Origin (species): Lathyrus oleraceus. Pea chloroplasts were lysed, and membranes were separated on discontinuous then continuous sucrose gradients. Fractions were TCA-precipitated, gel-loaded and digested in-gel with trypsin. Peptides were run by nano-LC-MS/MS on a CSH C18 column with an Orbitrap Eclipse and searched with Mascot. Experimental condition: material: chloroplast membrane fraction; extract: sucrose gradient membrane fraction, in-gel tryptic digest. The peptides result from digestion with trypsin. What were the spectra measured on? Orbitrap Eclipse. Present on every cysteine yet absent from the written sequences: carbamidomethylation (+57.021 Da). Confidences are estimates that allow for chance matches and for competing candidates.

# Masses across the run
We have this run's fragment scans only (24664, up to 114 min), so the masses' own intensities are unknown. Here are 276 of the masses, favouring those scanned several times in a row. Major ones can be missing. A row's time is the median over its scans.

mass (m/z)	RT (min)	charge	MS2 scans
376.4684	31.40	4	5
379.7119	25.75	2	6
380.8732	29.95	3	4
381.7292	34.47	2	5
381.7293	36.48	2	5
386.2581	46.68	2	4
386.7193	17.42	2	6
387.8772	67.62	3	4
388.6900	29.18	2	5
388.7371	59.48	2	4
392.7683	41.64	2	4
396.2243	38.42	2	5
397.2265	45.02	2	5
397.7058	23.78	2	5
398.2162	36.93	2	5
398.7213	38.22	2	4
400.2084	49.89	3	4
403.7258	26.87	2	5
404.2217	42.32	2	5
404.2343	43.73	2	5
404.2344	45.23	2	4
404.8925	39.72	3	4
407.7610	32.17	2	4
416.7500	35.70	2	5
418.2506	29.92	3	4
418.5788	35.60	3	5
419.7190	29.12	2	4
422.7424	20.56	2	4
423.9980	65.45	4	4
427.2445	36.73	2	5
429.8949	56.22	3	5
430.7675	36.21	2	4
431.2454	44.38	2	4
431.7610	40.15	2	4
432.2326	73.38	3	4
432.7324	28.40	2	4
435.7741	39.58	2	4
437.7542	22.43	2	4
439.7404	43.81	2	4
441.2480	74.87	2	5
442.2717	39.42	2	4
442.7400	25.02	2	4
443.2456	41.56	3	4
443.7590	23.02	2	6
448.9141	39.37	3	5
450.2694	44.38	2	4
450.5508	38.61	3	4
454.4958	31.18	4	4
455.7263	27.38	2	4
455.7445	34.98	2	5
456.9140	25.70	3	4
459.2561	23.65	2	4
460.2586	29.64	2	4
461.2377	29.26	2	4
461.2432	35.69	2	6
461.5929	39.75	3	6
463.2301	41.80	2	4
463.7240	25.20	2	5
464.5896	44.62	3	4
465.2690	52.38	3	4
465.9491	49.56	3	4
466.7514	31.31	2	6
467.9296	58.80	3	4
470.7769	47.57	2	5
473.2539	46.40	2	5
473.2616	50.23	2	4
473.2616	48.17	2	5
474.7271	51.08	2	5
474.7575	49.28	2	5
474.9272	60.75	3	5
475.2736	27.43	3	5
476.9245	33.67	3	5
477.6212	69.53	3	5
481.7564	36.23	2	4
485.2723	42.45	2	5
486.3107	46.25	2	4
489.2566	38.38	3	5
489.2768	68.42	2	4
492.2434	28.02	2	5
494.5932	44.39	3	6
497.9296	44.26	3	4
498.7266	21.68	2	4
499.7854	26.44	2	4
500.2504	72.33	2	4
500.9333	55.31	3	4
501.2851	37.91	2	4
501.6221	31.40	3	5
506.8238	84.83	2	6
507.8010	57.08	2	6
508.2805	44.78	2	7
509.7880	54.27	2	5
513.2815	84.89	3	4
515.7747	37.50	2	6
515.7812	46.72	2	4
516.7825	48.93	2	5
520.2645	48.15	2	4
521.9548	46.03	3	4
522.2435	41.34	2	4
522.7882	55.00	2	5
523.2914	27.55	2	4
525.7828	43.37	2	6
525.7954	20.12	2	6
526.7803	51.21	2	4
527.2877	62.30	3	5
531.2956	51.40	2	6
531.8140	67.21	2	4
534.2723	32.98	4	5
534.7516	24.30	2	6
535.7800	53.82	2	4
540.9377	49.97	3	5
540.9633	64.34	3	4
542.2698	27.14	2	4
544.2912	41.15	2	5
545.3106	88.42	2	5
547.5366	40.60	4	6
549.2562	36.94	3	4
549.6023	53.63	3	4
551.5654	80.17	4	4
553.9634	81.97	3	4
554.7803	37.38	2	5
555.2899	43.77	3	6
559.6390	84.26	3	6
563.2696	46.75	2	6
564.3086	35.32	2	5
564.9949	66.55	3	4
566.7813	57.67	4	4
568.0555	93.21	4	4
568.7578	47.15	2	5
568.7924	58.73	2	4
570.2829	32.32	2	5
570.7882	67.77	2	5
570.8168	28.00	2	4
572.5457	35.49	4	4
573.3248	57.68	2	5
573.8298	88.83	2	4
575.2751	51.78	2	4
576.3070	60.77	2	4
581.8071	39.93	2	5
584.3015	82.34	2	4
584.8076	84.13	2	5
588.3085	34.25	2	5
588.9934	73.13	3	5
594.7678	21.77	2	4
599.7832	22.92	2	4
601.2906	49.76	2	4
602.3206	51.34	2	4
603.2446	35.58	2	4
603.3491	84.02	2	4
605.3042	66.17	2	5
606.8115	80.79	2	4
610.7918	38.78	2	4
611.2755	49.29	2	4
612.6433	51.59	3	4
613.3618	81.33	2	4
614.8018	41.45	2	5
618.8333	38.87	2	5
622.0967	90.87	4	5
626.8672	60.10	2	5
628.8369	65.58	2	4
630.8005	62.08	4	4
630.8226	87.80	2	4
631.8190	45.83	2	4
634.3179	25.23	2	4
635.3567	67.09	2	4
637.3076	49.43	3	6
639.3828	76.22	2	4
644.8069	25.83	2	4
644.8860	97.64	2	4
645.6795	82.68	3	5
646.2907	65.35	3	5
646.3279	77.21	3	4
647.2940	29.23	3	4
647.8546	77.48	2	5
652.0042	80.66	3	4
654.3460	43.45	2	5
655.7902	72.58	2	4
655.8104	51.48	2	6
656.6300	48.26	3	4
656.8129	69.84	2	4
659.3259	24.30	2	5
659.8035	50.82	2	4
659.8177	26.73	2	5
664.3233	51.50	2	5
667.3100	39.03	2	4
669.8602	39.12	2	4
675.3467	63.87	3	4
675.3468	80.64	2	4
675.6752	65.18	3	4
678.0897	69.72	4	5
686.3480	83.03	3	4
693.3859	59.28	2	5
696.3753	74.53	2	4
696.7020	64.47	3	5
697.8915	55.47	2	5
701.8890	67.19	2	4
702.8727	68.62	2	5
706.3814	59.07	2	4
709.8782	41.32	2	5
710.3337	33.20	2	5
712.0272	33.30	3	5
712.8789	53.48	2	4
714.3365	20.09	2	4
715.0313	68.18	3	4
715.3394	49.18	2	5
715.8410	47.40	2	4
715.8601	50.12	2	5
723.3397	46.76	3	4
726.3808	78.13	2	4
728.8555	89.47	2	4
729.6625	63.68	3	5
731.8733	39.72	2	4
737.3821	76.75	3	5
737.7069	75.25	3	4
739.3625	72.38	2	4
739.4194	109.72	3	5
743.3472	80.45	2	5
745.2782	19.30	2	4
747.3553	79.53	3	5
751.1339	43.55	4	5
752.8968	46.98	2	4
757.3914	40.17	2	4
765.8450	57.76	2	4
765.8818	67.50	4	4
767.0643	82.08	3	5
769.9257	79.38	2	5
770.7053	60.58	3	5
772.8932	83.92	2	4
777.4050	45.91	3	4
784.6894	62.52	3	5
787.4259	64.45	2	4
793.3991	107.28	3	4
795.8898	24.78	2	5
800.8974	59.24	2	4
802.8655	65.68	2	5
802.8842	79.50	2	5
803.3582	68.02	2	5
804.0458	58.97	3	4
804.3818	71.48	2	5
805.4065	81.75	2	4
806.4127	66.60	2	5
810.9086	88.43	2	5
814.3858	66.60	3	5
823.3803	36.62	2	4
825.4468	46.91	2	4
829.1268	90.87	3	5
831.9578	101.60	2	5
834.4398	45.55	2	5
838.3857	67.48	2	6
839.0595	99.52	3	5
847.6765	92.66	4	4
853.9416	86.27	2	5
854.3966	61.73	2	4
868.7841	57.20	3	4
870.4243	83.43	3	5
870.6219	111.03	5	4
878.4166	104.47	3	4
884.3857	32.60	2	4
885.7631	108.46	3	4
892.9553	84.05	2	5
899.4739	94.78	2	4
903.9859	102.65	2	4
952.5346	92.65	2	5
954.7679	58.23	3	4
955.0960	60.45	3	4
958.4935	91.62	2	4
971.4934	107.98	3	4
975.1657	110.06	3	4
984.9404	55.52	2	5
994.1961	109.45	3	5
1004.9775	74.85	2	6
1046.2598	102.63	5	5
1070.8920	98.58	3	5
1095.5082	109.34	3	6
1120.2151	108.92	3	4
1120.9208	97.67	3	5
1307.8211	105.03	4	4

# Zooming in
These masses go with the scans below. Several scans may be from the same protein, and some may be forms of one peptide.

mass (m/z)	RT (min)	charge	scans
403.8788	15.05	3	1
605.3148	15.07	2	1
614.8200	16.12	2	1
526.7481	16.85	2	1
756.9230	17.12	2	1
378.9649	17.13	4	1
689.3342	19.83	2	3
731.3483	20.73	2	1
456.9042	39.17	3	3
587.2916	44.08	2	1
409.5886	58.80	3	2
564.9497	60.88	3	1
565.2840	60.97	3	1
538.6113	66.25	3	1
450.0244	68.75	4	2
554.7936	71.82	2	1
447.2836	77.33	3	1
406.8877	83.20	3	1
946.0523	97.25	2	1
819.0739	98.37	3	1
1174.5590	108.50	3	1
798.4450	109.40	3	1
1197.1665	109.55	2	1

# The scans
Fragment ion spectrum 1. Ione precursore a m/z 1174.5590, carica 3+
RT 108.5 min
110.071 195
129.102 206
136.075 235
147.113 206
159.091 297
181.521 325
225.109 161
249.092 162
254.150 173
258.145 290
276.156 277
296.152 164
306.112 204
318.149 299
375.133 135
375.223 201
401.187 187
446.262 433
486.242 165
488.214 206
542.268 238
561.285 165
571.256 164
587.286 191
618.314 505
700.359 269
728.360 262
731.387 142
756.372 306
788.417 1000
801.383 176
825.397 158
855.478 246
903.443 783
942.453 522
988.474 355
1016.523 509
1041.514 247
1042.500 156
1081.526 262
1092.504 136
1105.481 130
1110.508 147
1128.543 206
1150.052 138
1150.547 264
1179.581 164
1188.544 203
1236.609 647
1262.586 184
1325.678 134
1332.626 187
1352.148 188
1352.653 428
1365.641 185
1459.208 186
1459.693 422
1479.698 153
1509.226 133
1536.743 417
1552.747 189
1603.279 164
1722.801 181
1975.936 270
Annotated peaks:
147.113 y1
276.156 y2
375.223 y3
446.262 y4
561.285 y5
618.314 y6
731.387 y7
788.417 y8
903.443 y9
1016.523 y10
1179.581 y11
1236.609 y12
1365.641 y13
1479.698 y14
1536.743 y15
1722.801 y16
1975.936 y19
988.474 y19^2+
1081.526 y20^2+
1150.052 y21^2+
1352.148 y24^2+
1459.208 y26^2+
318.149 b3
1110.508 b10
129.102 y1-H2O
258.145 y2-H2O
254.150 b3-CH4SO
401.187 b4-H2O
488.214 b5-H2O
587.286 b6-H2O
801.383 b8-H2O
1092.504 b10-H2O
249.092 internal-M[+15.9949]T
306.112 internal-GM[+15.9949]T
110.071 H immonium
136.075 Y immonium
159.091 W immonium
1150.547 y21^2+ isotope
1352.653 y24^2+ isotope
Candidate peptides: {"LGM[+15.9949]TSVDVYQLHWPGVWGNEGYIDGLGDAVEK": "confident, 99%"}
From: NADP-dependent oxidoreductase domain-containing protein (KIW84_055380, A0A9D4X078)

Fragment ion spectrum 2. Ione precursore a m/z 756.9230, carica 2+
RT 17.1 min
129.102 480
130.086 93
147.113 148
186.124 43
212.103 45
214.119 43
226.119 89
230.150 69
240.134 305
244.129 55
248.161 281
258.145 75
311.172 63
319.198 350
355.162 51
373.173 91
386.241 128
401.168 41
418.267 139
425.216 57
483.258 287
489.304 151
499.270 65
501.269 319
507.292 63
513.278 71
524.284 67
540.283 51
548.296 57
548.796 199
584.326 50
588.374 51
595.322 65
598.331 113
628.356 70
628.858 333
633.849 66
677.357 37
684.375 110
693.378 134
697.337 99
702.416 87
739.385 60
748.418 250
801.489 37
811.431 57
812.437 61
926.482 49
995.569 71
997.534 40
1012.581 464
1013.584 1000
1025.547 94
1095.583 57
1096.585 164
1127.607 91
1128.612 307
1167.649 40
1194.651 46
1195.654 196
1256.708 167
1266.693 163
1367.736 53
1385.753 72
Annotated peaks:
147.113 y1
248.161 y2
319.198 y3
418.267 y4
489.304 y5
588.374 y6
702.416 y7
801.489 y8
1012.581 y10
1127.607 y11
628.356 y12^2+
258.145 b2
386.241 b3
501.269 b4
811.431 b7
1095.583 b10
548.296 b10^2+
1194.651 b11
129.102 y1-H2O
130.086 y1-NH3
240.134 b2-H2O
483.258 b4-H2O
230.150 a2
748.418 parent-NH3^2+
186.124 internal-NV-CO
212.103 internal-PN
214.119 internal-NV
244.129 internal-KD
311.172 internal-PNV
355.162 internal-EKD-H2O
373.173 internal-EKD
425.216 internal-PNVN
524.284 internal-PNVNV
595.322 internal-PNVNVA
Candidate peptides: {"KEKDPNVNVAVATK": "confident, 99%"}
From: NADP-dependent oxidoreductase domain-containing protein (KIW84_055380, A0A9D4X078)

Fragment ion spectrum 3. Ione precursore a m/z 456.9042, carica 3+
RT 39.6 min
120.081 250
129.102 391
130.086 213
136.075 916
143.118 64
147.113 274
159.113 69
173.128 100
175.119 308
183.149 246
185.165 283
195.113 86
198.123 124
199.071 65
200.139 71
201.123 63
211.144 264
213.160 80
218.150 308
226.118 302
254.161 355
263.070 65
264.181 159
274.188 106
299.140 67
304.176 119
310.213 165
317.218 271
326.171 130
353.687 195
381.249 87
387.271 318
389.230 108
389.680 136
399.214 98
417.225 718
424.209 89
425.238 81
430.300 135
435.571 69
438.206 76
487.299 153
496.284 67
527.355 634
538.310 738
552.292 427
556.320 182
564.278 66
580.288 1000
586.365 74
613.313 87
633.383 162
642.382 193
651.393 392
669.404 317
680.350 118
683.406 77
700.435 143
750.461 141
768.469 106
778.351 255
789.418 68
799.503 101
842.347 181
Annotated peaks:
147.113 y1
218.150 y2
317.218 y3
159.113 y3^2+
430.300 y4
527.355 y5
264.181 y5^2+
642.382 y6
789.418 y7
254.161 b2
417.225 b3
580.288 b4
842.347 b6
129.102 y1-H2O
130.086 y1-NH3
200.139 y2-H2O
201.123 y2-NH3
399.214 b3-H2O
778.351 b6-CH4SO
389.230 a3
552.292 a4
435.571 parent-CH4SO^3+
183.149 internal-PL-CO
185.165 internal-LV-CO
211.144 internal-PL
213.160 internal-LV
263.070 internal-M[+15.9949]D
310.213 internal-PLV
326.171 internal-DPL
381.249 internal-PLVA
425.238 internal-DPLV
136.075 Y immonium
Candidate peptides: {"RPYYM[+15.9949]DPLVAK": "confident, 99%"}
From: ATP-dependent Clp protease proteolytic subunit (KIW84_030541, A0A9D5AWC5)

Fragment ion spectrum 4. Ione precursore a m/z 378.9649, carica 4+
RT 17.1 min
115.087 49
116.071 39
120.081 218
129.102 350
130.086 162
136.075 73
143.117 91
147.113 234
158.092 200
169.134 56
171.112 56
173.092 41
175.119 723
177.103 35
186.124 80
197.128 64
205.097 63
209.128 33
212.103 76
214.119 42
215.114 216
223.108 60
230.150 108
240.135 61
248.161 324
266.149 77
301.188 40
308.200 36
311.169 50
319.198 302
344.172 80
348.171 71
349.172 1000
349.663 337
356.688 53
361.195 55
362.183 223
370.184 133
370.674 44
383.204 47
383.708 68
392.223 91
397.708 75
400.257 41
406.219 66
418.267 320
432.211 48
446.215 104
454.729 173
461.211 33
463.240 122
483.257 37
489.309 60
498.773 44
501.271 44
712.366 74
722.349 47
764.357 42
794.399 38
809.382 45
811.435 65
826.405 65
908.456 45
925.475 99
The same neutral mass as scan 2, in a different charge state and at about the same time. The peaks in common include scan 2's b4, b7, y1, y2, y3, y4 and y5.
Annotated peaks:
147.113 y1
248.161 y2
319.198 y3
418.267 y4
489.309 y5
501.271 b4
712.366 b6
356.688 b6^2+
811.435 b7
406.219 b7^2+
925.475 b8
463.240 b8^2+
129.102 y1-H2O
130.086 y1-NH3
116.071 y2-NH3^2+
301.188 y3-H2O
400.257 y4-H2O
240.135 b2-H2O
483.257 b4-H2O
348.171 b6-NH3^2+
794.399 b7-NH3
397.708 b7-NH3^2+
908.456 b8-NH3
454.729 b8-NH3^2+
230.150 a2
Candidate peptides: {"KEKDPNVNVAVATK": "confident, 99%"}
From: NADP-dependent oxidoreductase domain-containing protein (KIW84_055380, A0A9D4X078)

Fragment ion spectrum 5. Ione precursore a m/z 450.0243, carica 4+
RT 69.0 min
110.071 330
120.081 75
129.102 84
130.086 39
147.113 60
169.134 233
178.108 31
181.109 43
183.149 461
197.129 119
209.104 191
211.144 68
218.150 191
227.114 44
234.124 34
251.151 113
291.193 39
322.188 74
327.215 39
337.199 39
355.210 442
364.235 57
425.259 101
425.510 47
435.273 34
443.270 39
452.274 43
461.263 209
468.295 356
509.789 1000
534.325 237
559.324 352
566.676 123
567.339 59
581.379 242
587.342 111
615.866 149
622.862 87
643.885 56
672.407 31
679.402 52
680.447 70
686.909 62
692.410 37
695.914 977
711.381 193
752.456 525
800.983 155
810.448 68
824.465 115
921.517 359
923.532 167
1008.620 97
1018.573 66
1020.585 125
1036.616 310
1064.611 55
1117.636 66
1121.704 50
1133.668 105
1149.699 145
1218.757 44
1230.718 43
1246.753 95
Annotated peaks:
147.113 y1
218.150 y2
355.210 y3
178.108 y3^2+
468.295 y4
581.379 y5
291.193 y5^2+
680.447 y6
1064.611 y10
695.914 y13^2+
752.456 y14^2+
800.983 y15^2+
534.325 y15^3+
566.676 y16^3+
425.259 y16^4+
197.129 b2
1117.636 b11
559.324 b11^2+
129.102 y1-H2O
130.086 y1-NH3
337.199 y3-H2O
686.909 y13-H2O^2+
169.134 a2
181.109 internal-HA-CO
183.149 internal-PI-CO
209.104 internal-HA
211.144 internal-PI
251.151 internal-IH
322.188 internal-IHA
327.215 internal-GLR
364.235 internal-LIH
435.273 internal-LIHA
110.071 H immonium
425.510 y16^4+ isotope
Candidate peptides: {"VPPIGLRPATDVLIHAK": "confident, 99%"}
From: ATP-dependent Clp protease proteolytic subunit (KIW84_030541, A0A9D5AWC5)

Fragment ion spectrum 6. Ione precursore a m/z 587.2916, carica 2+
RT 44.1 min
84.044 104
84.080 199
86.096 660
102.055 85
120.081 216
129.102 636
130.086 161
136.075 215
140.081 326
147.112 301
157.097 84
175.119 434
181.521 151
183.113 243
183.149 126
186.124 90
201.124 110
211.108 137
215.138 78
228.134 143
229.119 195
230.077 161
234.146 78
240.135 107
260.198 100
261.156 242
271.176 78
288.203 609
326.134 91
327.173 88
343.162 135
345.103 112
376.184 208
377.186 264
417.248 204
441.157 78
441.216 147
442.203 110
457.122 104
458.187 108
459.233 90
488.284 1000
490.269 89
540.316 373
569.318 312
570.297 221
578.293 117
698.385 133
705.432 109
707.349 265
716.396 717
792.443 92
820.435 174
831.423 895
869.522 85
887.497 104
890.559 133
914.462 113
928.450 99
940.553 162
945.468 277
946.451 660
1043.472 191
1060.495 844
Annotated peaks:
175.119 y1
288.203 y2
417.248 y3
488.284 y4
716.396 y6
831.423 y7
946.451 y8
1060.495 y9
228.134 b2
343.162 b3
458.187 b4
271.176 y2-NH3
698.385 y6-H2O
1043.472 y9-NH3
211.108 b2-NH3
326.134 b3-NH3
578.293 parent-H2O^2+
201.124 internal-EV-CO
229.119 internal-EV
230.077 internal-NN[+0.9840]
345.103 internal-NN[+0.9840]D
84.044 E-H2O immonium
86.096 L/I immonium
102.055 E immonium
Candidate peptides: {"LNN[+0.9840]DEVAELR": "probable, 95%"}
From: NADP-dependent oxidoreductase domain-containing protein (KIW84_055380, A0A9D4X078)

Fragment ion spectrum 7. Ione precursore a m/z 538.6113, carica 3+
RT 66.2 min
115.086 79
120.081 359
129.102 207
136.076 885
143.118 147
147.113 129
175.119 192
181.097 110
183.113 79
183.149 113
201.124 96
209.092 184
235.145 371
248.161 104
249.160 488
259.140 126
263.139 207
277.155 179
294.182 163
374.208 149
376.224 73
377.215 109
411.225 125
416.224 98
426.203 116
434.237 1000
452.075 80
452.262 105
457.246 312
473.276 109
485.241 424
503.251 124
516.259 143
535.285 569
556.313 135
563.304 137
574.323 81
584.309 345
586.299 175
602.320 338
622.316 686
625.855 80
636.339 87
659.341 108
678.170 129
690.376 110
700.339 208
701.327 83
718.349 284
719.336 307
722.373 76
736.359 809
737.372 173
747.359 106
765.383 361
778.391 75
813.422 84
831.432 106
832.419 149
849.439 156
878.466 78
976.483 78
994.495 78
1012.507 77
Annotated peaks:
175.119 y1
377.215 y3
434.237 y4
535.285 y5
622.316 y6
736.359 y7
849.439 y8
1012.507 y9
503.251 b4
602.320 b5
765.383 b6
878.466 b7
259.140 y2-NH3
416.224 y4-H2O
718.349 y7-H2O
719.336 y7-NH3
831.432 y8-H2O
832.419 y8-NH3
994.495 y9-H2O
209.092 b2-H2O
485.241 b4-H2O
584.309 b5-H2O
574.323 a5
235.145 internal-YV-CO
249.160 internal-IY-CO
263.139 internal-YV
277.155 internal-IY
374.208 internal-PIY
376.224 internal-IYV
426.203 internal-YVY
473.276 internal-PIYV
636.339 internal-PIYVY
136.076 Y immonium
Candidate peptides: {"EPIYVYINSTGTTR": "confident, 99%"}
From: ATP-dependent Clp protease proteolytic subunit (KIW84_030541, A0A9D5AWC5)

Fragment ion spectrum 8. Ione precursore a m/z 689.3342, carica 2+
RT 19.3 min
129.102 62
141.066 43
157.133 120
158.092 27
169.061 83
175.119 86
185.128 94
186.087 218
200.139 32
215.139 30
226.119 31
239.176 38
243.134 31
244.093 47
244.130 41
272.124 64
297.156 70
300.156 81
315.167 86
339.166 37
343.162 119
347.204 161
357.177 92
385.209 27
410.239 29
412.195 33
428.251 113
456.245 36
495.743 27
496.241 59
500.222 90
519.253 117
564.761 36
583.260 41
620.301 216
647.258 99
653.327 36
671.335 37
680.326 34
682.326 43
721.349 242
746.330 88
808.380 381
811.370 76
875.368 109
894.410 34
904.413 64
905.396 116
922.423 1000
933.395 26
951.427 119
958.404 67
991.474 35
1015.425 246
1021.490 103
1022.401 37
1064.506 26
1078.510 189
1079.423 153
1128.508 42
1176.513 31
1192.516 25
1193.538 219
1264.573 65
Annotated peaks: none
Candidate peptides: unidentified

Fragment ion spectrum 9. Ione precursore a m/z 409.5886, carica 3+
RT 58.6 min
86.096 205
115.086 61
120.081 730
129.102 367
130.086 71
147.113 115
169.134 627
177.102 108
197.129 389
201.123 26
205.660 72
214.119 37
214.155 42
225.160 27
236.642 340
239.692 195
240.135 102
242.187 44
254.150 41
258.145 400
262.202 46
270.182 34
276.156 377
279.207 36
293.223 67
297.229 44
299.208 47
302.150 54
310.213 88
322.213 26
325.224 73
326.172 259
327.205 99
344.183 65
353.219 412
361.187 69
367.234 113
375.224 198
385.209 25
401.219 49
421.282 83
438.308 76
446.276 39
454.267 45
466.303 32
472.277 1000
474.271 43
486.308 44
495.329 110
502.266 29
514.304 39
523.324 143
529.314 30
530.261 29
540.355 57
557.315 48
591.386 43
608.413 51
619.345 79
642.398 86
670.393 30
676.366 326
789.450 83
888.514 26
Annotated peaks:
147.113 y1
276.156 y2
375.224 y3
472.277 y4
236.642 y4^2+
619.345 y5
676.366 y6
789.450 y7
888.514 y8
242.187 b2
438.308 b4
608.413 b6
129.102 y1-H2O
130.086 y1-NH3
258.145 y2-H2O
454.267 y4-H2O
225.160 b2-NH3
322.213 b3-NH3
421.282 b4-NH3
591.386 b6-NH3
169.134 internal-PV-CO
197.129 internal-PV
270.182 internal-VIG
302.150 internal-GFP
310.213 internal-PVI
325.224 internal-KPV
326.172 internal-PVE
367.234 internal-PVIG
401.219 internal-GFPV
514.304 internal-PVIGF
86.096 L/I immonium
120.081 F immonium
Candidate peptides: {"IKPVIGFPVEK": "confident, 99%"}
From: NADP-dependent oxidoreductase domain-containing protein (KIW84_055380, A0A9D4X078)

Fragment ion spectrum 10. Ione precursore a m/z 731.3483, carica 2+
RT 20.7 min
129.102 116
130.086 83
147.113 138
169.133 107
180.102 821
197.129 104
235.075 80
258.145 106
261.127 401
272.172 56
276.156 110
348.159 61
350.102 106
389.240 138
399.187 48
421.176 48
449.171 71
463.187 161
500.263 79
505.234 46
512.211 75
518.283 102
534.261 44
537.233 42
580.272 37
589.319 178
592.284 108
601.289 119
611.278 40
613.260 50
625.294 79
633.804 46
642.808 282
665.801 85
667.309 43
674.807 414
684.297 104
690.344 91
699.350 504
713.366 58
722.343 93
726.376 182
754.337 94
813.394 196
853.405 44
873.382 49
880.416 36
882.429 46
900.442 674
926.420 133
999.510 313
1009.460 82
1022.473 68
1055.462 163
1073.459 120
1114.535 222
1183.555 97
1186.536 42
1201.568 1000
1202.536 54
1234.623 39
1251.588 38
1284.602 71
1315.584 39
Annotated peaks:
147.113 y1
276.156 y2
389.240 y3
518.283 y4
589.319 y5
726.376 y6
900.442 y8
999.510 y9
500.263 y9^2+
1114.535 y10
1201.568 y11
601.289 y11^2+
674.807 y12^2+
261.127 b2
348.159 b3
463.187 b4
873.382 b8
1073.459 b10
537.233 b10^2+
1186.536 b11
1315.584 b12
129.102 y1-H2O
130.086 y1-NH3
258.145 y2-H2O
882.429 y8-H2O
1183.555 y11-H2O
592.284 y11-H2O^2+
1284.602 y12-CH4SO
642.808 y12-CH4SO^2+
665.801 y12-H2O^2+
197.129 b2-CH4SO
399.187 b4-CH4SO
880.416 b9-CH4SO
1009.460 b10-CH4SO
1251.588 b12-CH4SO
699.350 parent-CH4SO^2+
722.343 parent-H2O^2+
235.075 internal-M[+15.9949]S
350.102 internal-M[+15.9949]SD
449.171 internal-M[+15.9949]SDV
Candidate peptides: {"IM[+15.9949]SDVSSHAELEK": "confident, 99%"}
From: ATP-dependent Clp protease proteolytic subunit (KIW84_030541, A0A9D5AWC5)

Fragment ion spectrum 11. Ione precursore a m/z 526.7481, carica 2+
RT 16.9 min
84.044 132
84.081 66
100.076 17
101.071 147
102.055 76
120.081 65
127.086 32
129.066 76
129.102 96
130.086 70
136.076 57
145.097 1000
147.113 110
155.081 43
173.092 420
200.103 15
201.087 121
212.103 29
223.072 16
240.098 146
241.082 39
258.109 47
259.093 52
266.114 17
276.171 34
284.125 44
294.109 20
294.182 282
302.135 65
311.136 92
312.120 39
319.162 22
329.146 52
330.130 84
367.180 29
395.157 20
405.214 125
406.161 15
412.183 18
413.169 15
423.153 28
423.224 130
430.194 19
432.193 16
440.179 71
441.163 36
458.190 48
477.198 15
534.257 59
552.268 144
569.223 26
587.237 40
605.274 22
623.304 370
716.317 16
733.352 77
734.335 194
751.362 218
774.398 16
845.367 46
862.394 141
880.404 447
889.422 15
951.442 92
Annotated peaks:
147.113 y1
294.182 y2
423.224 y3
552.268 y4
623.304 y5
751.362 y6
880.404 y7
951.442 y8
173.092 b2
302.135 b3
430.194 b4
129.102 y1-H2O
130.086 y1-NH3
276.171 y2-H2O
405.214 y3-H2O
534.257 y4-H2O
733.352 y6-H2O
734.335 y6-NH3
367.180 y6-H2O^2+
862.394 y7-H2O
432.193 y7-NH3^2+
155.081 b2-H2O
284.125 b3-H2O
412.183 b4-H2O
413.169 b4-NH3
145.097 a2
200.103 internal-QA
201.087 internal-AE
240.098 internal-EQ-H2O
241.082 internal-EE-H2O
258.109 internal-EQ
259.093 internal-EE
311.136 internal-AEQ-H2O
312.120 internal-AEE-H2O
329.146 internal-AEQ
330.130 internal-AEE
406.161 internal-EEF
458.190 internal-EQAE
477.198 internal-AEEF
84.044 E-H2O immonium
84.081 K-NH3 immonium
101.071 Q immonium
102.055 E immonium
120.081 F immonium
Candidate peptides: {"TAEQAEEFK": "confident, 99%"}
From: NADP-dependent oxidoreductase domain-containing protein (KIW84_055380, A0A9D4X078)

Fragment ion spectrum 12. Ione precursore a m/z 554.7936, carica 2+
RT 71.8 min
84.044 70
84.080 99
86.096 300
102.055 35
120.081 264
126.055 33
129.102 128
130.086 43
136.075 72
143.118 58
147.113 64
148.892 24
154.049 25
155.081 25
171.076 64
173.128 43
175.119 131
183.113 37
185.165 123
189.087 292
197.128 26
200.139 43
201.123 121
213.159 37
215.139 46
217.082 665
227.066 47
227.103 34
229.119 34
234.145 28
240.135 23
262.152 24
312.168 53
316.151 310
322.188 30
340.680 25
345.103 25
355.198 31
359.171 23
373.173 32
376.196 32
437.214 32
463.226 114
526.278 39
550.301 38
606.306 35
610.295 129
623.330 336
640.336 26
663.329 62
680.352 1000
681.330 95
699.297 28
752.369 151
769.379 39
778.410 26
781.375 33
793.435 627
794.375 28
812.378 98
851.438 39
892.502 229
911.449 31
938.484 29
Annotated peaks:
175.119 y1
322.188 y2
526.278 y4
623.330 y5
312.168 y5^2+
680.352 y6
340.680 y6^2+
793.435 y7
892.502 y8
217.082 b2
316.151 b3
640.336 b7
606.306 y5-NH3
663.329 y6-NH3
189.087 a2
155.081 internal-GP
185.165 internal-VI-CO
201.123 internal-EV-CO
213.159 internal-VI
229.119 internal-EV
359.171 internal-GPGF
84.044 E-H2O immonium
86.096 L/I immonium
102.055 E immonium
120.081 F immonium
Candidate peptides: {"SEVIGPGFFR": "confident, 99%"}
From: Metal tolerance protein C4 (KIW84_076896, A0A9D4VZH7)

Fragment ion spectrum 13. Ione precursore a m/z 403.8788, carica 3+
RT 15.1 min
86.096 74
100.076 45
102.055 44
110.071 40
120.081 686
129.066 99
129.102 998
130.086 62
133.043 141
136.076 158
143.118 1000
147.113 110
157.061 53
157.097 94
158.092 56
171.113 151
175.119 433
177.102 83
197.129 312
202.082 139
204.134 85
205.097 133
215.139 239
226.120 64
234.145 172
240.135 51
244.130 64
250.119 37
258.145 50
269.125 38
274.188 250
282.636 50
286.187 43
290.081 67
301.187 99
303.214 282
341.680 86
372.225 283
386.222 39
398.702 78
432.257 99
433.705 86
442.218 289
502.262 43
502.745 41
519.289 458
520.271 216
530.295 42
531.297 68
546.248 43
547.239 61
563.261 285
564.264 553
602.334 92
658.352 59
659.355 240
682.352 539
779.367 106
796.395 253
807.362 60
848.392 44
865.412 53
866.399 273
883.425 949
Annotated peaks:
175.119 y1
303.214 y2
432.257 y3
519.289 y4
682.352 y5
341.680 y5^2+
796.395 y6
398.702 y6^2+
883.425 y7
442.218 y7^2+
171.113 b2
158.092 y1-NH3
286.187 y2-NH3
502.262 y4-NH3
779.367 y6-NH3
865.412 y7-H2O
866.399 y7-NH3
433.705 y7-NH3^2+
143.118 a2
129.102 internal-VG-CO
157.097 internal-VG
202.082 internal-SN
226.120 internal-GVS-H2O
240.135 internal-EK-H2O
244.130 internal-GVS
258.145 internal-EK
102.055 E immonium
136.076 Y immonium
Candidate peptides: {"AVGVSNYSEKR": "confident, 99%"}
From: NADP-dependent oxidoreductase domain-containing protein (KIW84_055380, A0A9D4X078)

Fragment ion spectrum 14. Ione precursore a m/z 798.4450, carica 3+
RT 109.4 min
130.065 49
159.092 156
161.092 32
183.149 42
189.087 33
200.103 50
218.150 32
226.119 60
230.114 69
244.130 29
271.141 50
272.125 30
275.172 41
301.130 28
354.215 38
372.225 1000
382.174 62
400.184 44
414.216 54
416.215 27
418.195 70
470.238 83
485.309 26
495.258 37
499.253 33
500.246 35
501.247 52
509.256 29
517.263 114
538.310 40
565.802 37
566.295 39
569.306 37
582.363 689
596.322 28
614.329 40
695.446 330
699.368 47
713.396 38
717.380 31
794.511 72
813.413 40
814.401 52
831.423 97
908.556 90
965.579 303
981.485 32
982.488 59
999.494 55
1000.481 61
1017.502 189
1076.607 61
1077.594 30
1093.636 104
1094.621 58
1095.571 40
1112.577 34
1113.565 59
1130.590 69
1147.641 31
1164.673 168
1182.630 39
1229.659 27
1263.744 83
Annotated peaks:
218.150 y2
275.172 y3
372.225 y4
485.309 y5
582.363 y6
695.446 y7
794.511 y8
908.556 y9
965.579 y10
1093.636 y11
1164.673 y12
1263.744 y13
189.087 b2
418.195 b4
517.263 b5
717.380 b7
831.423 b8
1017.502 b9
1130.590 b10
1229.659 b11
354.215 y4-H2O
1076.607 y11-NH3
1147.641 y12-NH3
1094.621 y21-NH3^2+
272.125 b3-H2O
400.184 b4-H2O
499.253 b5-H2O
699.368 b7-H2O
813.413 b8-H2O
814.401 b8-NH3
999.494 b9-H2O
1000.481 b9-NH3
1112.577 b10-H2O
1113.565 b10-NH3
161.092 a2
200.103 internal-AQ
226.119 internal-PGA
230.114 internal-TQ
271.141 internal-GNV
301.130 internal-NW
414.216 internal-LNW
416.215 internal-STQV
501.247 internal-SLNW
159.092 W immonium
Candidate peptides: {"TSTQVSLNWLVAQGNVIPIPGAK": "confident, 99%"}
From: NADP-dependent oxidoreductase domain-containing protein (KIW84_055380, A0A9D4X078)

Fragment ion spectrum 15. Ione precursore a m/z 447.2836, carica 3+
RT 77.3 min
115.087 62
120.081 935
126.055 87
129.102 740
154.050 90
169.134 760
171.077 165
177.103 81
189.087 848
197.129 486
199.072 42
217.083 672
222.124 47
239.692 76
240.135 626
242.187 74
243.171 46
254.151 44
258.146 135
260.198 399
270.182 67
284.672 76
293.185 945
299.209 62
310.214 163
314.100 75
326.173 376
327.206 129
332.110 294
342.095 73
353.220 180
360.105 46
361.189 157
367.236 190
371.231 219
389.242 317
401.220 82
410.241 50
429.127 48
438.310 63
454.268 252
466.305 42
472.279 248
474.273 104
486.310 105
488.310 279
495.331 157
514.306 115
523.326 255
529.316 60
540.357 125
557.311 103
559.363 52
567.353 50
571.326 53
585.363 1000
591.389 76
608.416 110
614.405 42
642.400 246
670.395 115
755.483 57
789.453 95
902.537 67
Relative to scan 9, the neutral mass is about 113.09 Da heavier. The peaks in common include scan 9's b2, b4 and b6. Moved by the same mass, divided by the ion's charge: scan 9's y1 to 260.198 (y2 here), y2 to 389.242 (y3 here), y3 to 488.310 (y4 here), y4 to 585.363 (y5 here), y4^2+ to 293.185 (y5^2+ here).
Annotated peaks:
260.198 y2
389.242 y3
488.310 y4
585.363 y5
293.185 y5^2+
789.453 y7
902.537 y8
242.187 b2
438.310 b4
608.416 b6
755.483 b7
243.171 y2-NH3
371.231 y3-H2O
567.353 y5-H2O
284.672 y5-NH3^2+
591.389 b6-NH3
270.182 internal-VIG
310.214 internal-PVI
326.173 internal-PVE
367.236 internal-PVIG
401.220 internal-GFPV
454.268 internal-PVEK
514.306 internal-PVIGF
120.081 F immonium
Candidate peptides: {"IKPVIGFPVEKL": "confident, 99%"}
From: NADP-dependent oxidoreductase domain-containing protein (KIW84_055380, A0A9D4X078)

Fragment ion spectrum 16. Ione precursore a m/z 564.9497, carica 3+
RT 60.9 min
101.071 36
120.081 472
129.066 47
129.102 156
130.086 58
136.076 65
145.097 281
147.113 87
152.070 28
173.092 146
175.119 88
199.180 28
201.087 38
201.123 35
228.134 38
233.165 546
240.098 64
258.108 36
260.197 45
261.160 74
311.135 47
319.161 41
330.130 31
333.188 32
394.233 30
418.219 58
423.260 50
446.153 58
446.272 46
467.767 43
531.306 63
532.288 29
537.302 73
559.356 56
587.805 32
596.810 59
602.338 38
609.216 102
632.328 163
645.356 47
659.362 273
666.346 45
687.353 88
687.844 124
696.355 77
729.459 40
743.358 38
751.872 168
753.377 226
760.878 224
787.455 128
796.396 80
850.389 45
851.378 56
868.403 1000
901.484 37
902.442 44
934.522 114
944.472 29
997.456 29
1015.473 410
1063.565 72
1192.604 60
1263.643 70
Compared with scan 11, this peptide measures about 640.35 Da heavier. Shared peaks include that scan's b2. Moved by the same mass: that scan's y1 to 787.455 (y7 here), y2 to 934.522 (y8 here), y3 to 1063.565 (y9 here), y4 to 1192.604 (y10 here), y5 to 1263.643 (y11 here).
Annotated peaks:
175.119 y1
418.219 y3
531.306 y4
602.338 y5
659.362 y6
787.455 y7
394.233 y7^2+
934.522 y8
467.767 y8^2+
1063.565 y9
532.288 y9^2+
1192.604 y10
596.810 y10^2+
1263.643 y11
632.328 y11^2+
696.355 y12^2+
760.878 y13^2+
796.396 y14^2+
173.092 b2
587.805 y10-H2O^2+
687.353 y12-H2O^2+
687.844 y12-NH3^2+
751.872 y13-H2O^2+
145.097 a2
129.066 internal-GA
201.087 internal-AE
240.098 internal-EQ-H2O
258.108 internal-EQ
330.130 internal-AEE
101.071 Q immonium
120.081 F immonium
Candidate peptides: {"TAEQAEEFKGALGWR": "confident, 99%"}
From: NADP-dependent oxidoreductase domain-containing protein (KIW84_055380, A0A9D4X078)
Probably co-isolated: LFDSENYLK, 2+, precursor 564.78. Ions: y1 147.113, y2 260.197, b2 261.160, y3 423.260, y4 537.302, y5 666.346, y6 753.377, y7 868.403, y8 1015.473

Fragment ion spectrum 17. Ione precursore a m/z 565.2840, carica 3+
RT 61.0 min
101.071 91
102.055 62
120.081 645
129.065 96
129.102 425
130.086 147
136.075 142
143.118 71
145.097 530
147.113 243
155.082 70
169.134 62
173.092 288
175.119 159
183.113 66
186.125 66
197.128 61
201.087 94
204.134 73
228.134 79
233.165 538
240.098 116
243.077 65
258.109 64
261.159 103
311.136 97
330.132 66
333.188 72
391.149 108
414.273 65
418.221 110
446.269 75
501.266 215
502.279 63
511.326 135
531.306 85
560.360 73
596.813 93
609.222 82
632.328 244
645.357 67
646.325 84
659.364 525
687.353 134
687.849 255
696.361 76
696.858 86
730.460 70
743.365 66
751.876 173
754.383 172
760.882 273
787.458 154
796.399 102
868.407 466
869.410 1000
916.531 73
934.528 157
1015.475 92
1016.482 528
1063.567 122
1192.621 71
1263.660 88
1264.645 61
Annotated peaks:
175.119 y1
418.221 y3
531.306 y4
659.364 y6
787.458 y7
934.528 y8
1063.567 y9
1192.621 y10
596.813 y10^2+
1263.660 y11
632.328 y11^2+
696.361 y12^2+
760.882 y13^2+
796.399 y14^2+
173.092 b2
687.353 y12-H2O^2+
687.849 y12-NH3^2+
751.876 y13-H2O^2+
155.082 b2-H2O
1016.482 b9-H2O
145.097 a2
129.065 internal-GA
186.125 internal-KG
201.087 internal-AE
240.098 internal-EQ-H2O
258.109 internal-EQ
330.132 internal-AEE
101.071 Q immonium
102.055 E immonium
120.081 F immonium
696.858 y12^2+ isotope
Candidate peptides: {"TAEQAEEFKGALGWR isolated at M+1": "confident, 99%"}
From: NADP-dependent oxidoreductase domain-containing protein (KIW84_055380, A0A9D4X078)

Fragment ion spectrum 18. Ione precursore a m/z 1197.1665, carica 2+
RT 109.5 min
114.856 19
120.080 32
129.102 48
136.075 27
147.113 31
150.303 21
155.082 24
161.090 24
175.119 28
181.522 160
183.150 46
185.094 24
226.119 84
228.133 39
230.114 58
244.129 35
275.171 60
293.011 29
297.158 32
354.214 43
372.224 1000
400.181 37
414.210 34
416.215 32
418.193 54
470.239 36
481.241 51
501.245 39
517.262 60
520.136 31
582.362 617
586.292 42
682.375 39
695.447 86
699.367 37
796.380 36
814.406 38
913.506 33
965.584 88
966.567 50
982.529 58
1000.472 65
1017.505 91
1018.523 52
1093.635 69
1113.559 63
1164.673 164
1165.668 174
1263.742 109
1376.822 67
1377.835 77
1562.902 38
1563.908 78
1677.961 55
Same neutral mass as scan 14, in a different charge state and at about the same time. Recurring here: that scan's y3, y4, y6, y7, y10, y11, y12 and y13.
Annotated peaks:
147.113 y1
275.171 y3
372.224 y4
582.362 y6
695.447 y7
965.584 y10
1093.635 y11
1164.673 y12
1263.742 y13
1376.822 y14
1562.902 y15
418.193 b4
517.262 b5
1017.505 b9
129.102 y1-H2O
354.214 y4-H2O
400.181 b4-H2O
699.367 b7-H2O
1000.472 b9-NH3
1113.559 b10-NH3
161.090 a2
155.082 internal-PG
226.119 internal-PGA
228.133 internal-QV
230.114 internal-TQ
416.215 internal-STQV
501.245 internal-SLNW
1165.668 y12 isotope
1377.835 y14 isotope
Candidate peptides: {"TSTQVSLNWLVAQGNVIPIPGAK": "confident, 99%"}
From: NADP-dependent oxidoreductase domain-containing protein (KIW84_055380, A0A9D4X078)

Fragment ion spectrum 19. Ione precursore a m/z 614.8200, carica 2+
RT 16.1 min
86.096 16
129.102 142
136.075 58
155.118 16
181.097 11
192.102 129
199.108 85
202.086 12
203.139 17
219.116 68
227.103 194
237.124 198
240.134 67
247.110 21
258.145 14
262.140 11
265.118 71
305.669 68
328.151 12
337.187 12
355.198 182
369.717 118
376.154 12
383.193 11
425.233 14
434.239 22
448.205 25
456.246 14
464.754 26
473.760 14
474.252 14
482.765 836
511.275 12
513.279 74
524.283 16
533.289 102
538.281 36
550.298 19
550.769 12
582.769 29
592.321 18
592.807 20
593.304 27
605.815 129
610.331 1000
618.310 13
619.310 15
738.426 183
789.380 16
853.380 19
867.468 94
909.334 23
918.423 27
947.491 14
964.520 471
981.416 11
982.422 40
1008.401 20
Annotated peaks:
513.279 y5
610.331 y6
305.669 y6^2+
738.426 y7
369.717 y7^2+
867.468 y8
434.239 y8^2+
964.520 y9
482.765 y9^2+
533.289 y10^2+
265.118 b2
619.310 b5
592.321 y6-H2O
593.304 y6-NH3
425.233 y8-H2O^2+
947.491 y9-NH3
473.760 y9-H2O^2+
474.252 y9-NH3^2+
524.283 y10-H2O^2+
247.110 b2-H2O
237.124 a2
605.815 parent-H2O^2+
181.097 internal-TP-H2O
199.108 internal-TP
227.103 internal-PE
240.134 internal-EK-H2O
258.145 internal-EK
328.151 internal-TPE
337.187 internal-PEK-H2O
355.198 internal-PEK
456.246 internal-TPEK
136.075 Y immonium
Candidate peptides: {"YTPEKPPSGPR": "confident, 99%"}
From: NADP-dependent oxidoreductase domain-containing protein (KIW84_055380, A0A9D4X078)
Probably co-isolated: M[+15.9949]VESM[+15.9949]GIGEDK, 2+, precursor 614.27. Ions: y2 262.140, b3 376.154, y4 448.205, y6 618.310, y9 981.416

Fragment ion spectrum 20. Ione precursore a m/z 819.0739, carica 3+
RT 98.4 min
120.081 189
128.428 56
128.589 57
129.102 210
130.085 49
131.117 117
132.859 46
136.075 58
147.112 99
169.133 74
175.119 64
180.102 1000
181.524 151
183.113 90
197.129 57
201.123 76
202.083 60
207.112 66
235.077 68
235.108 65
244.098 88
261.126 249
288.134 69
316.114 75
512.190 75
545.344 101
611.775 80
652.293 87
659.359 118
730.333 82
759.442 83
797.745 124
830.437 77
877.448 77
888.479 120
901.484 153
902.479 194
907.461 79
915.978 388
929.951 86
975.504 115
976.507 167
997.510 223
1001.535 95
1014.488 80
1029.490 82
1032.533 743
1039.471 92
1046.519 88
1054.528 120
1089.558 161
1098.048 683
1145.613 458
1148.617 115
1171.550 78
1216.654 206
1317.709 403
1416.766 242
Annotated peaks:
147.112 y1
545.344 y4
759.442 y6
888.479 y7
975.504 y8
1032.533 y9
1145.613 y10
1216.654 y11
1317.709 y12
659.359 y12^2+
1416.766 y13
915.978 y17^2+
997.510 y18^2+
1054.528 y19^2+
1098.048 y20^2+
1171.550 y21^2+
261.126 b2
129.102 y1-H2O
130.085 y1-NH3
907.461 y17-NH3^2+
197.129 b2-CH4SO
797.745 parent-CH4SO^3+
183.113 internal-VT-H2O
201.123 internal-VT
202.083 internal-SN
316.114 internal-GEE
136.075 Y immonium
Candidate peptides: {"IM[+15.9949]SNYGEEVVTALGSEVDRLEK": "confident, 99%"}
From: Metal tolerance protein C4 (KIW84_076896, A0A9D4VZH7)

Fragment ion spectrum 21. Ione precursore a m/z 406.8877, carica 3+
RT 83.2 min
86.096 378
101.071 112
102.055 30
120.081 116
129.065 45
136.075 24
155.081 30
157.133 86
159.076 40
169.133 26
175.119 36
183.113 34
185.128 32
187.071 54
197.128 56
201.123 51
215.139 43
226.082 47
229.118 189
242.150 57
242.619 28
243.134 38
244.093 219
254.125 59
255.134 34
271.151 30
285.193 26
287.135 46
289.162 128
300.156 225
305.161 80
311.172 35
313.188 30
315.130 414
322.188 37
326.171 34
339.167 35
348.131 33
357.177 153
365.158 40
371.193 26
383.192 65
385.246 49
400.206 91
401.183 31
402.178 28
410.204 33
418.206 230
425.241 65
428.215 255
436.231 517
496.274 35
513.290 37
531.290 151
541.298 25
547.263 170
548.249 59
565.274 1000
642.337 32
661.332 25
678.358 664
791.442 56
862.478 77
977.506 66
Annotated peaks:
322.188 y2
436.231 y3
565.274 y4
678.358 y5
791.442 y6
862.478 y7
977.506 y8
129.065 b2
242.150 b3
357.177 b4
428.215 b5
541.298 b6
305.161 y2-NH3
547.263 y4-H2O
548.249 y4-NH3
661.332 y5-NH3
339.167 b4-H2O
410.204 b5-H2O
101.071 a2
157.133 internal-AI-CO
159.076 internal-DA-CO
185.128 internal-AI
187.071 internal-DA
201.123 internal-ID-CO
215.139 internal-IE-CO
226.082 internal-EN-H2O
229.118 internal-ID
243.134 internal-IE
244.093 internal-EN
271.151 internal-NR
300.156 internal-AID
371.193 internal-AIDA
86.096 L/I immonium
102.055 E immonium
120.081 F immonium
Candidate peptides: {"GAIDAIIENRF": "confident, 99%"}
From: ATP-dependent Clp protease proteolytic subunit (KIW84_030541, A0A9D5AWC5)

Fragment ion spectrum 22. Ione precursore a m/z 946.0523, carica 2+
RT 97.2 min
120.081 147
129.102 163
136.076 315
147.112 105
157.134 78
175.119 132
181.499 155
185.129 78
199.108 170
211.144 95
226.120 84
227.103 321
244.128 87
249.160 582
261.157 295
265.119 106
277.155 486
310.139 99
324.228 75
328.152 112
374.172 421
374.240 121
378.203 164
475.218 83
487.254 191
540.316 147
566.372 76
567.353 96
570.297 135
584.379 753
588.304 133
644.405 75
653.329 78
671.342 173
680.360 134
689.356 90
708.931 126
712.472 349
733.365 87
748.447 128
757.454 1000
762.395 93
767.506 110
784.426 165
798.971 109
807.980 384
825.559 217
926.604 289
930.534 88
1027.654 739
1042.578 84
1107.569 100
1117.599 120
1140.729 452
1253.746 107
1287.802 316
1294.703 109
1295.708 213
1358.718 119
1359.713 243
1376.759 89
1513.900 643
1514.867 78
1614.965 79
Annotated peaks:
147.112 y1
261.157 y2
374.240 y3
584.379 y5
712.472 y6
825.559 y7
926.604 y8
1027.654 y9
1140.729 y10
1287.802 y11
644.405 y11^2+
708.931 y12^2+
1513.900 y13
757.454 y13^2+
1614.965 y14
807.980 y14^2+
277.155 b2
378.203 b3
129.102 y1-H2O
244.128 y2-NH3
567.353 y5-NH3
748.447 y13-H2O^2+
798.971 y14-H2O^2+
733.365 b6-H2O
249.160 a2
199.108 internal-TP
211.144 internal-PL
227.103 internal-PE
265.119 internal-YT
310.139 internal-TPE-H2O
324.228 internal-PLL
328.152 internal-TPE
374.172 internal-PEF
475.218 internal-TPEF
487.254 internal-PEFL
588.304 internal-PEFLT
689.356 internal-PEFLTT
120.081 F immonium
136.076 Y immonium
Candidate peptides: {"IYTPEFLTTLKPLLNK": "confident, 99%"}
From: NADP-dependent oxidoreductase domain-containing protein (KIW84_055380, A0A9D4X078)

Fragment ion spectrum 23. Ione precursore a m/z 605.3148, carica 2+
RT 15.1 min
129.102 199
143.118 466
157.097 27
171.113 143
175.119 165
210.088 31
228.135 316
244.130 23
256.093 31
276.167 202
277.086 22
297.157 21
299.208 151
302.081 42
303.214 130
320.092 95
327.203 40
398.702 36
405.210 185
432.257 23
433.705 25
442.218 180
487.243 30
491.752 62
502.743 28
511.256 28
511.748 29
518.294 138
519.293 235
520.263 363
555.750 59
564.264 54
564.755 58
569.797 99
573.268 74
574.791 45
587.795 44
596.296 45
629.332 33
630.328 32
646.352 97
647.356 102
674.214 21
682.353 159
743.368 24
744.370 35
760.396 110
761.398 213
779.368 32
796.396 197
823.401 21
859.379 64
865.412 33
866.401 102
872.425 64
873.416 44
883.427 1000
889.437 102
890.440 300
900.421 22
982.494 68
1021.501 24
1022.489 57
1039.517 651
The same neutral mass as scan 13, at another charge and at about the same time. Shared peaks include scan 13's y2, y3, y4, y5, y6, y6^2+, y7 and y7^2+.
Annotated peaks:
175.119 y1
303.214 y2
432.257 y3
519.293 y4
682.353 y5
796.396 y6
398.702 y6^2+
883.427 y7
442.218 y7^2+
982.494 y8
491.752 y8^2+
1039.517 y9
520.263 y9^2+
569.797 y10^2+
171.113 b2
228.135 b3
327.203 b4
779.368 y6-NH3
865.412 y7-H2O
866.401 y7-NH3
433.705 y7-NH3^2+
1021.501 y9-H2O
1022.489 y9-NH3
511.748 y9-NH3^2+
511.256 b6-NH3
143.118 a2
299.208 a4
129.102 internal-VG-CO
157.097 internal-VG
244.130 internal-GVS
Candidate peptides: {"AVGVSNYSEKR": "confident, 99%"}
From: NADP-dependent oxidoreductase domain-containing protein (KIW84_055380, A0A9D4X078)
Probably co-isolated: DGM[+15.9949]ENQIETR, 2+, precursor 604.76. Ions: y2 276.167, b3 320.092, y3 405.210, y4 518.294, y5 646.352, y6 760.396, y7 889.437

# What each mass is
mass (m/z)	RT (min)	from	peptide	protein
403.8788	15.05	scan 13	AVGVSNYSEKR	NADP-dependent oxidoreductase domain-containing protein (A0A9D4X078)
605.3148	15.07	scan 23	AVGVSNYSEKR	NADP-dependent oxidoreductase domain-containing protein (A0A9D4X078)
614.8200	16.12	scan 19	YTPEKPPSGPR	NADP-dependent oxidoreductase domain-containing protein (A0A9D4X078)
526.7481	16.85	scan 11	TAEQAEEFK	NADP-dependent oxidoreductase domain-containing protein (A0A9D4X078)
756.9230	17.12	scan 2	KEKDPNVNVAVATK	NADP-dependent oxidoreductase domain-containing protein (A0A9D4X078)
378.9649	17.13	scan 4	KEKDPNVNVAVATK	NADP-dependent oxidoreductase domain-containing protein (A0A9D4X078)
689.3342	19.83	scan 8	unknown	-
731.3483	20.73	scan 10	IM[+15.9949]SDVSSHAELEK	ATP-dependent Clp protease proteolytic subunit (A0A9D5AWC5)
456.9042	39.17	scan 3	RPYYM[+15.9949]DPLVAK	ATP-dependent Clp protease proteolytic subunit (A0A9D5AWC5)
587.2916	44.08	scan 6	LNN[+0.9840]DEVAELR	NADP-dependent oxidoreductase domain-containing protein (A0A9D4X078)
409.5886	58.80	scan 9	IKPVIGFPVEK	NADP-dependent oxidoreductase domain-containing protein (A0A9D4X078)
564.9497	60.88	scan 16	TAEQAEEFKGALGWR	NADP-dependent oxidoreductase domain-containing protein (A0A9D4X078)
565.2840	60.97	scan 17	TAEQAEEFKGALGWR isolated at M+1	NADP-dependent oxidoreductase domain-containing protein (A0A9D4X078)
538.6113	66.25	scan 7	EPIYVYINSTGTTR	ATP-dependent Clp protease proteolytic subunit (A0A9D5AWC5)
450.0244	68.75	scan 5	VPPIGLRPATDVLIHAK	ATP-dependent Clp protease proteolytic subunit (A0A9D5AWC5)
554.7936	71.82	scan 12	SEVIGPGFFR	Metal tolerance protein C4 (A0A9D4VZH7)
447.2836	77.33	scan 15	IKPVIGFPVEKL	NADP-dependent oxidoreductase domain-containing protein (A0A9D4X078)
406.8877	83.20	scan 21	GAIDAIIENRF	ATP-dependent Clp protease proteolytic subunit (A0A9D5AWC5)
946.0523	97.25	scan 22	IYTPEFLTTLKPLLNK	NADP-dependent oxidoreductase domain-containing protein (A0A9D4X078)
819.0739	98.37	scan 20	IM[+15.9949]SNYGEEVVTALGSEVDRLEK	Metal tolerance protein C4 (A0A9D4VZH7)
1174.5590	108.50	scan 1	LGM[+15.9949]TSVDVYQLHWPGVWGNEGYIDGLGDAVEK	NADP-dependent oxidoreductase domain-containing protein (A0A9D4X078)
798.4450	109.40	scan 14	TSTQVSLNWLVAQGNVIPIPGAK	NADP-dependent oxidoreductase domain-containing protein (A0A9D4X078)
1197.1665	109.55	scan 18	TSTQVSLNWLVAQGNVIPIPGAK	NADP-dependent oxidoreductase domain-containing protein (A0A9D4X078)

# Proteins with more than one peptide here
- Scans 1, 2, 4, 6, 9, 11, 13, 14, 15, 16, 17, 18, 19, 22 and 23: 11 peptides of NADP-dependent oxidoreductase domain-containing protein (KIW84_055380, A0A9D4X078). These scans cover residues 147-160, 184-215, 220-230, 290-300, 303-318, 329-376 and 382-393 of its 393 residues.
- Scans 3, 5, 7, 10 and 21: 5 peptides of ATP-dependent Clp protease proteolytic subunit (KIW84_030541, A0A9D5AWC5). These scans cover residues 156-169, 234-250, 280-290 and 306-329 of its 329 residues.
- Scans 12 and 20: 2 peptides of Metal tolerance protein C4 (KIW84_076896, A0A9D4VZH7). These scans cover residues 338-347 and 391-412 of its 443 residues.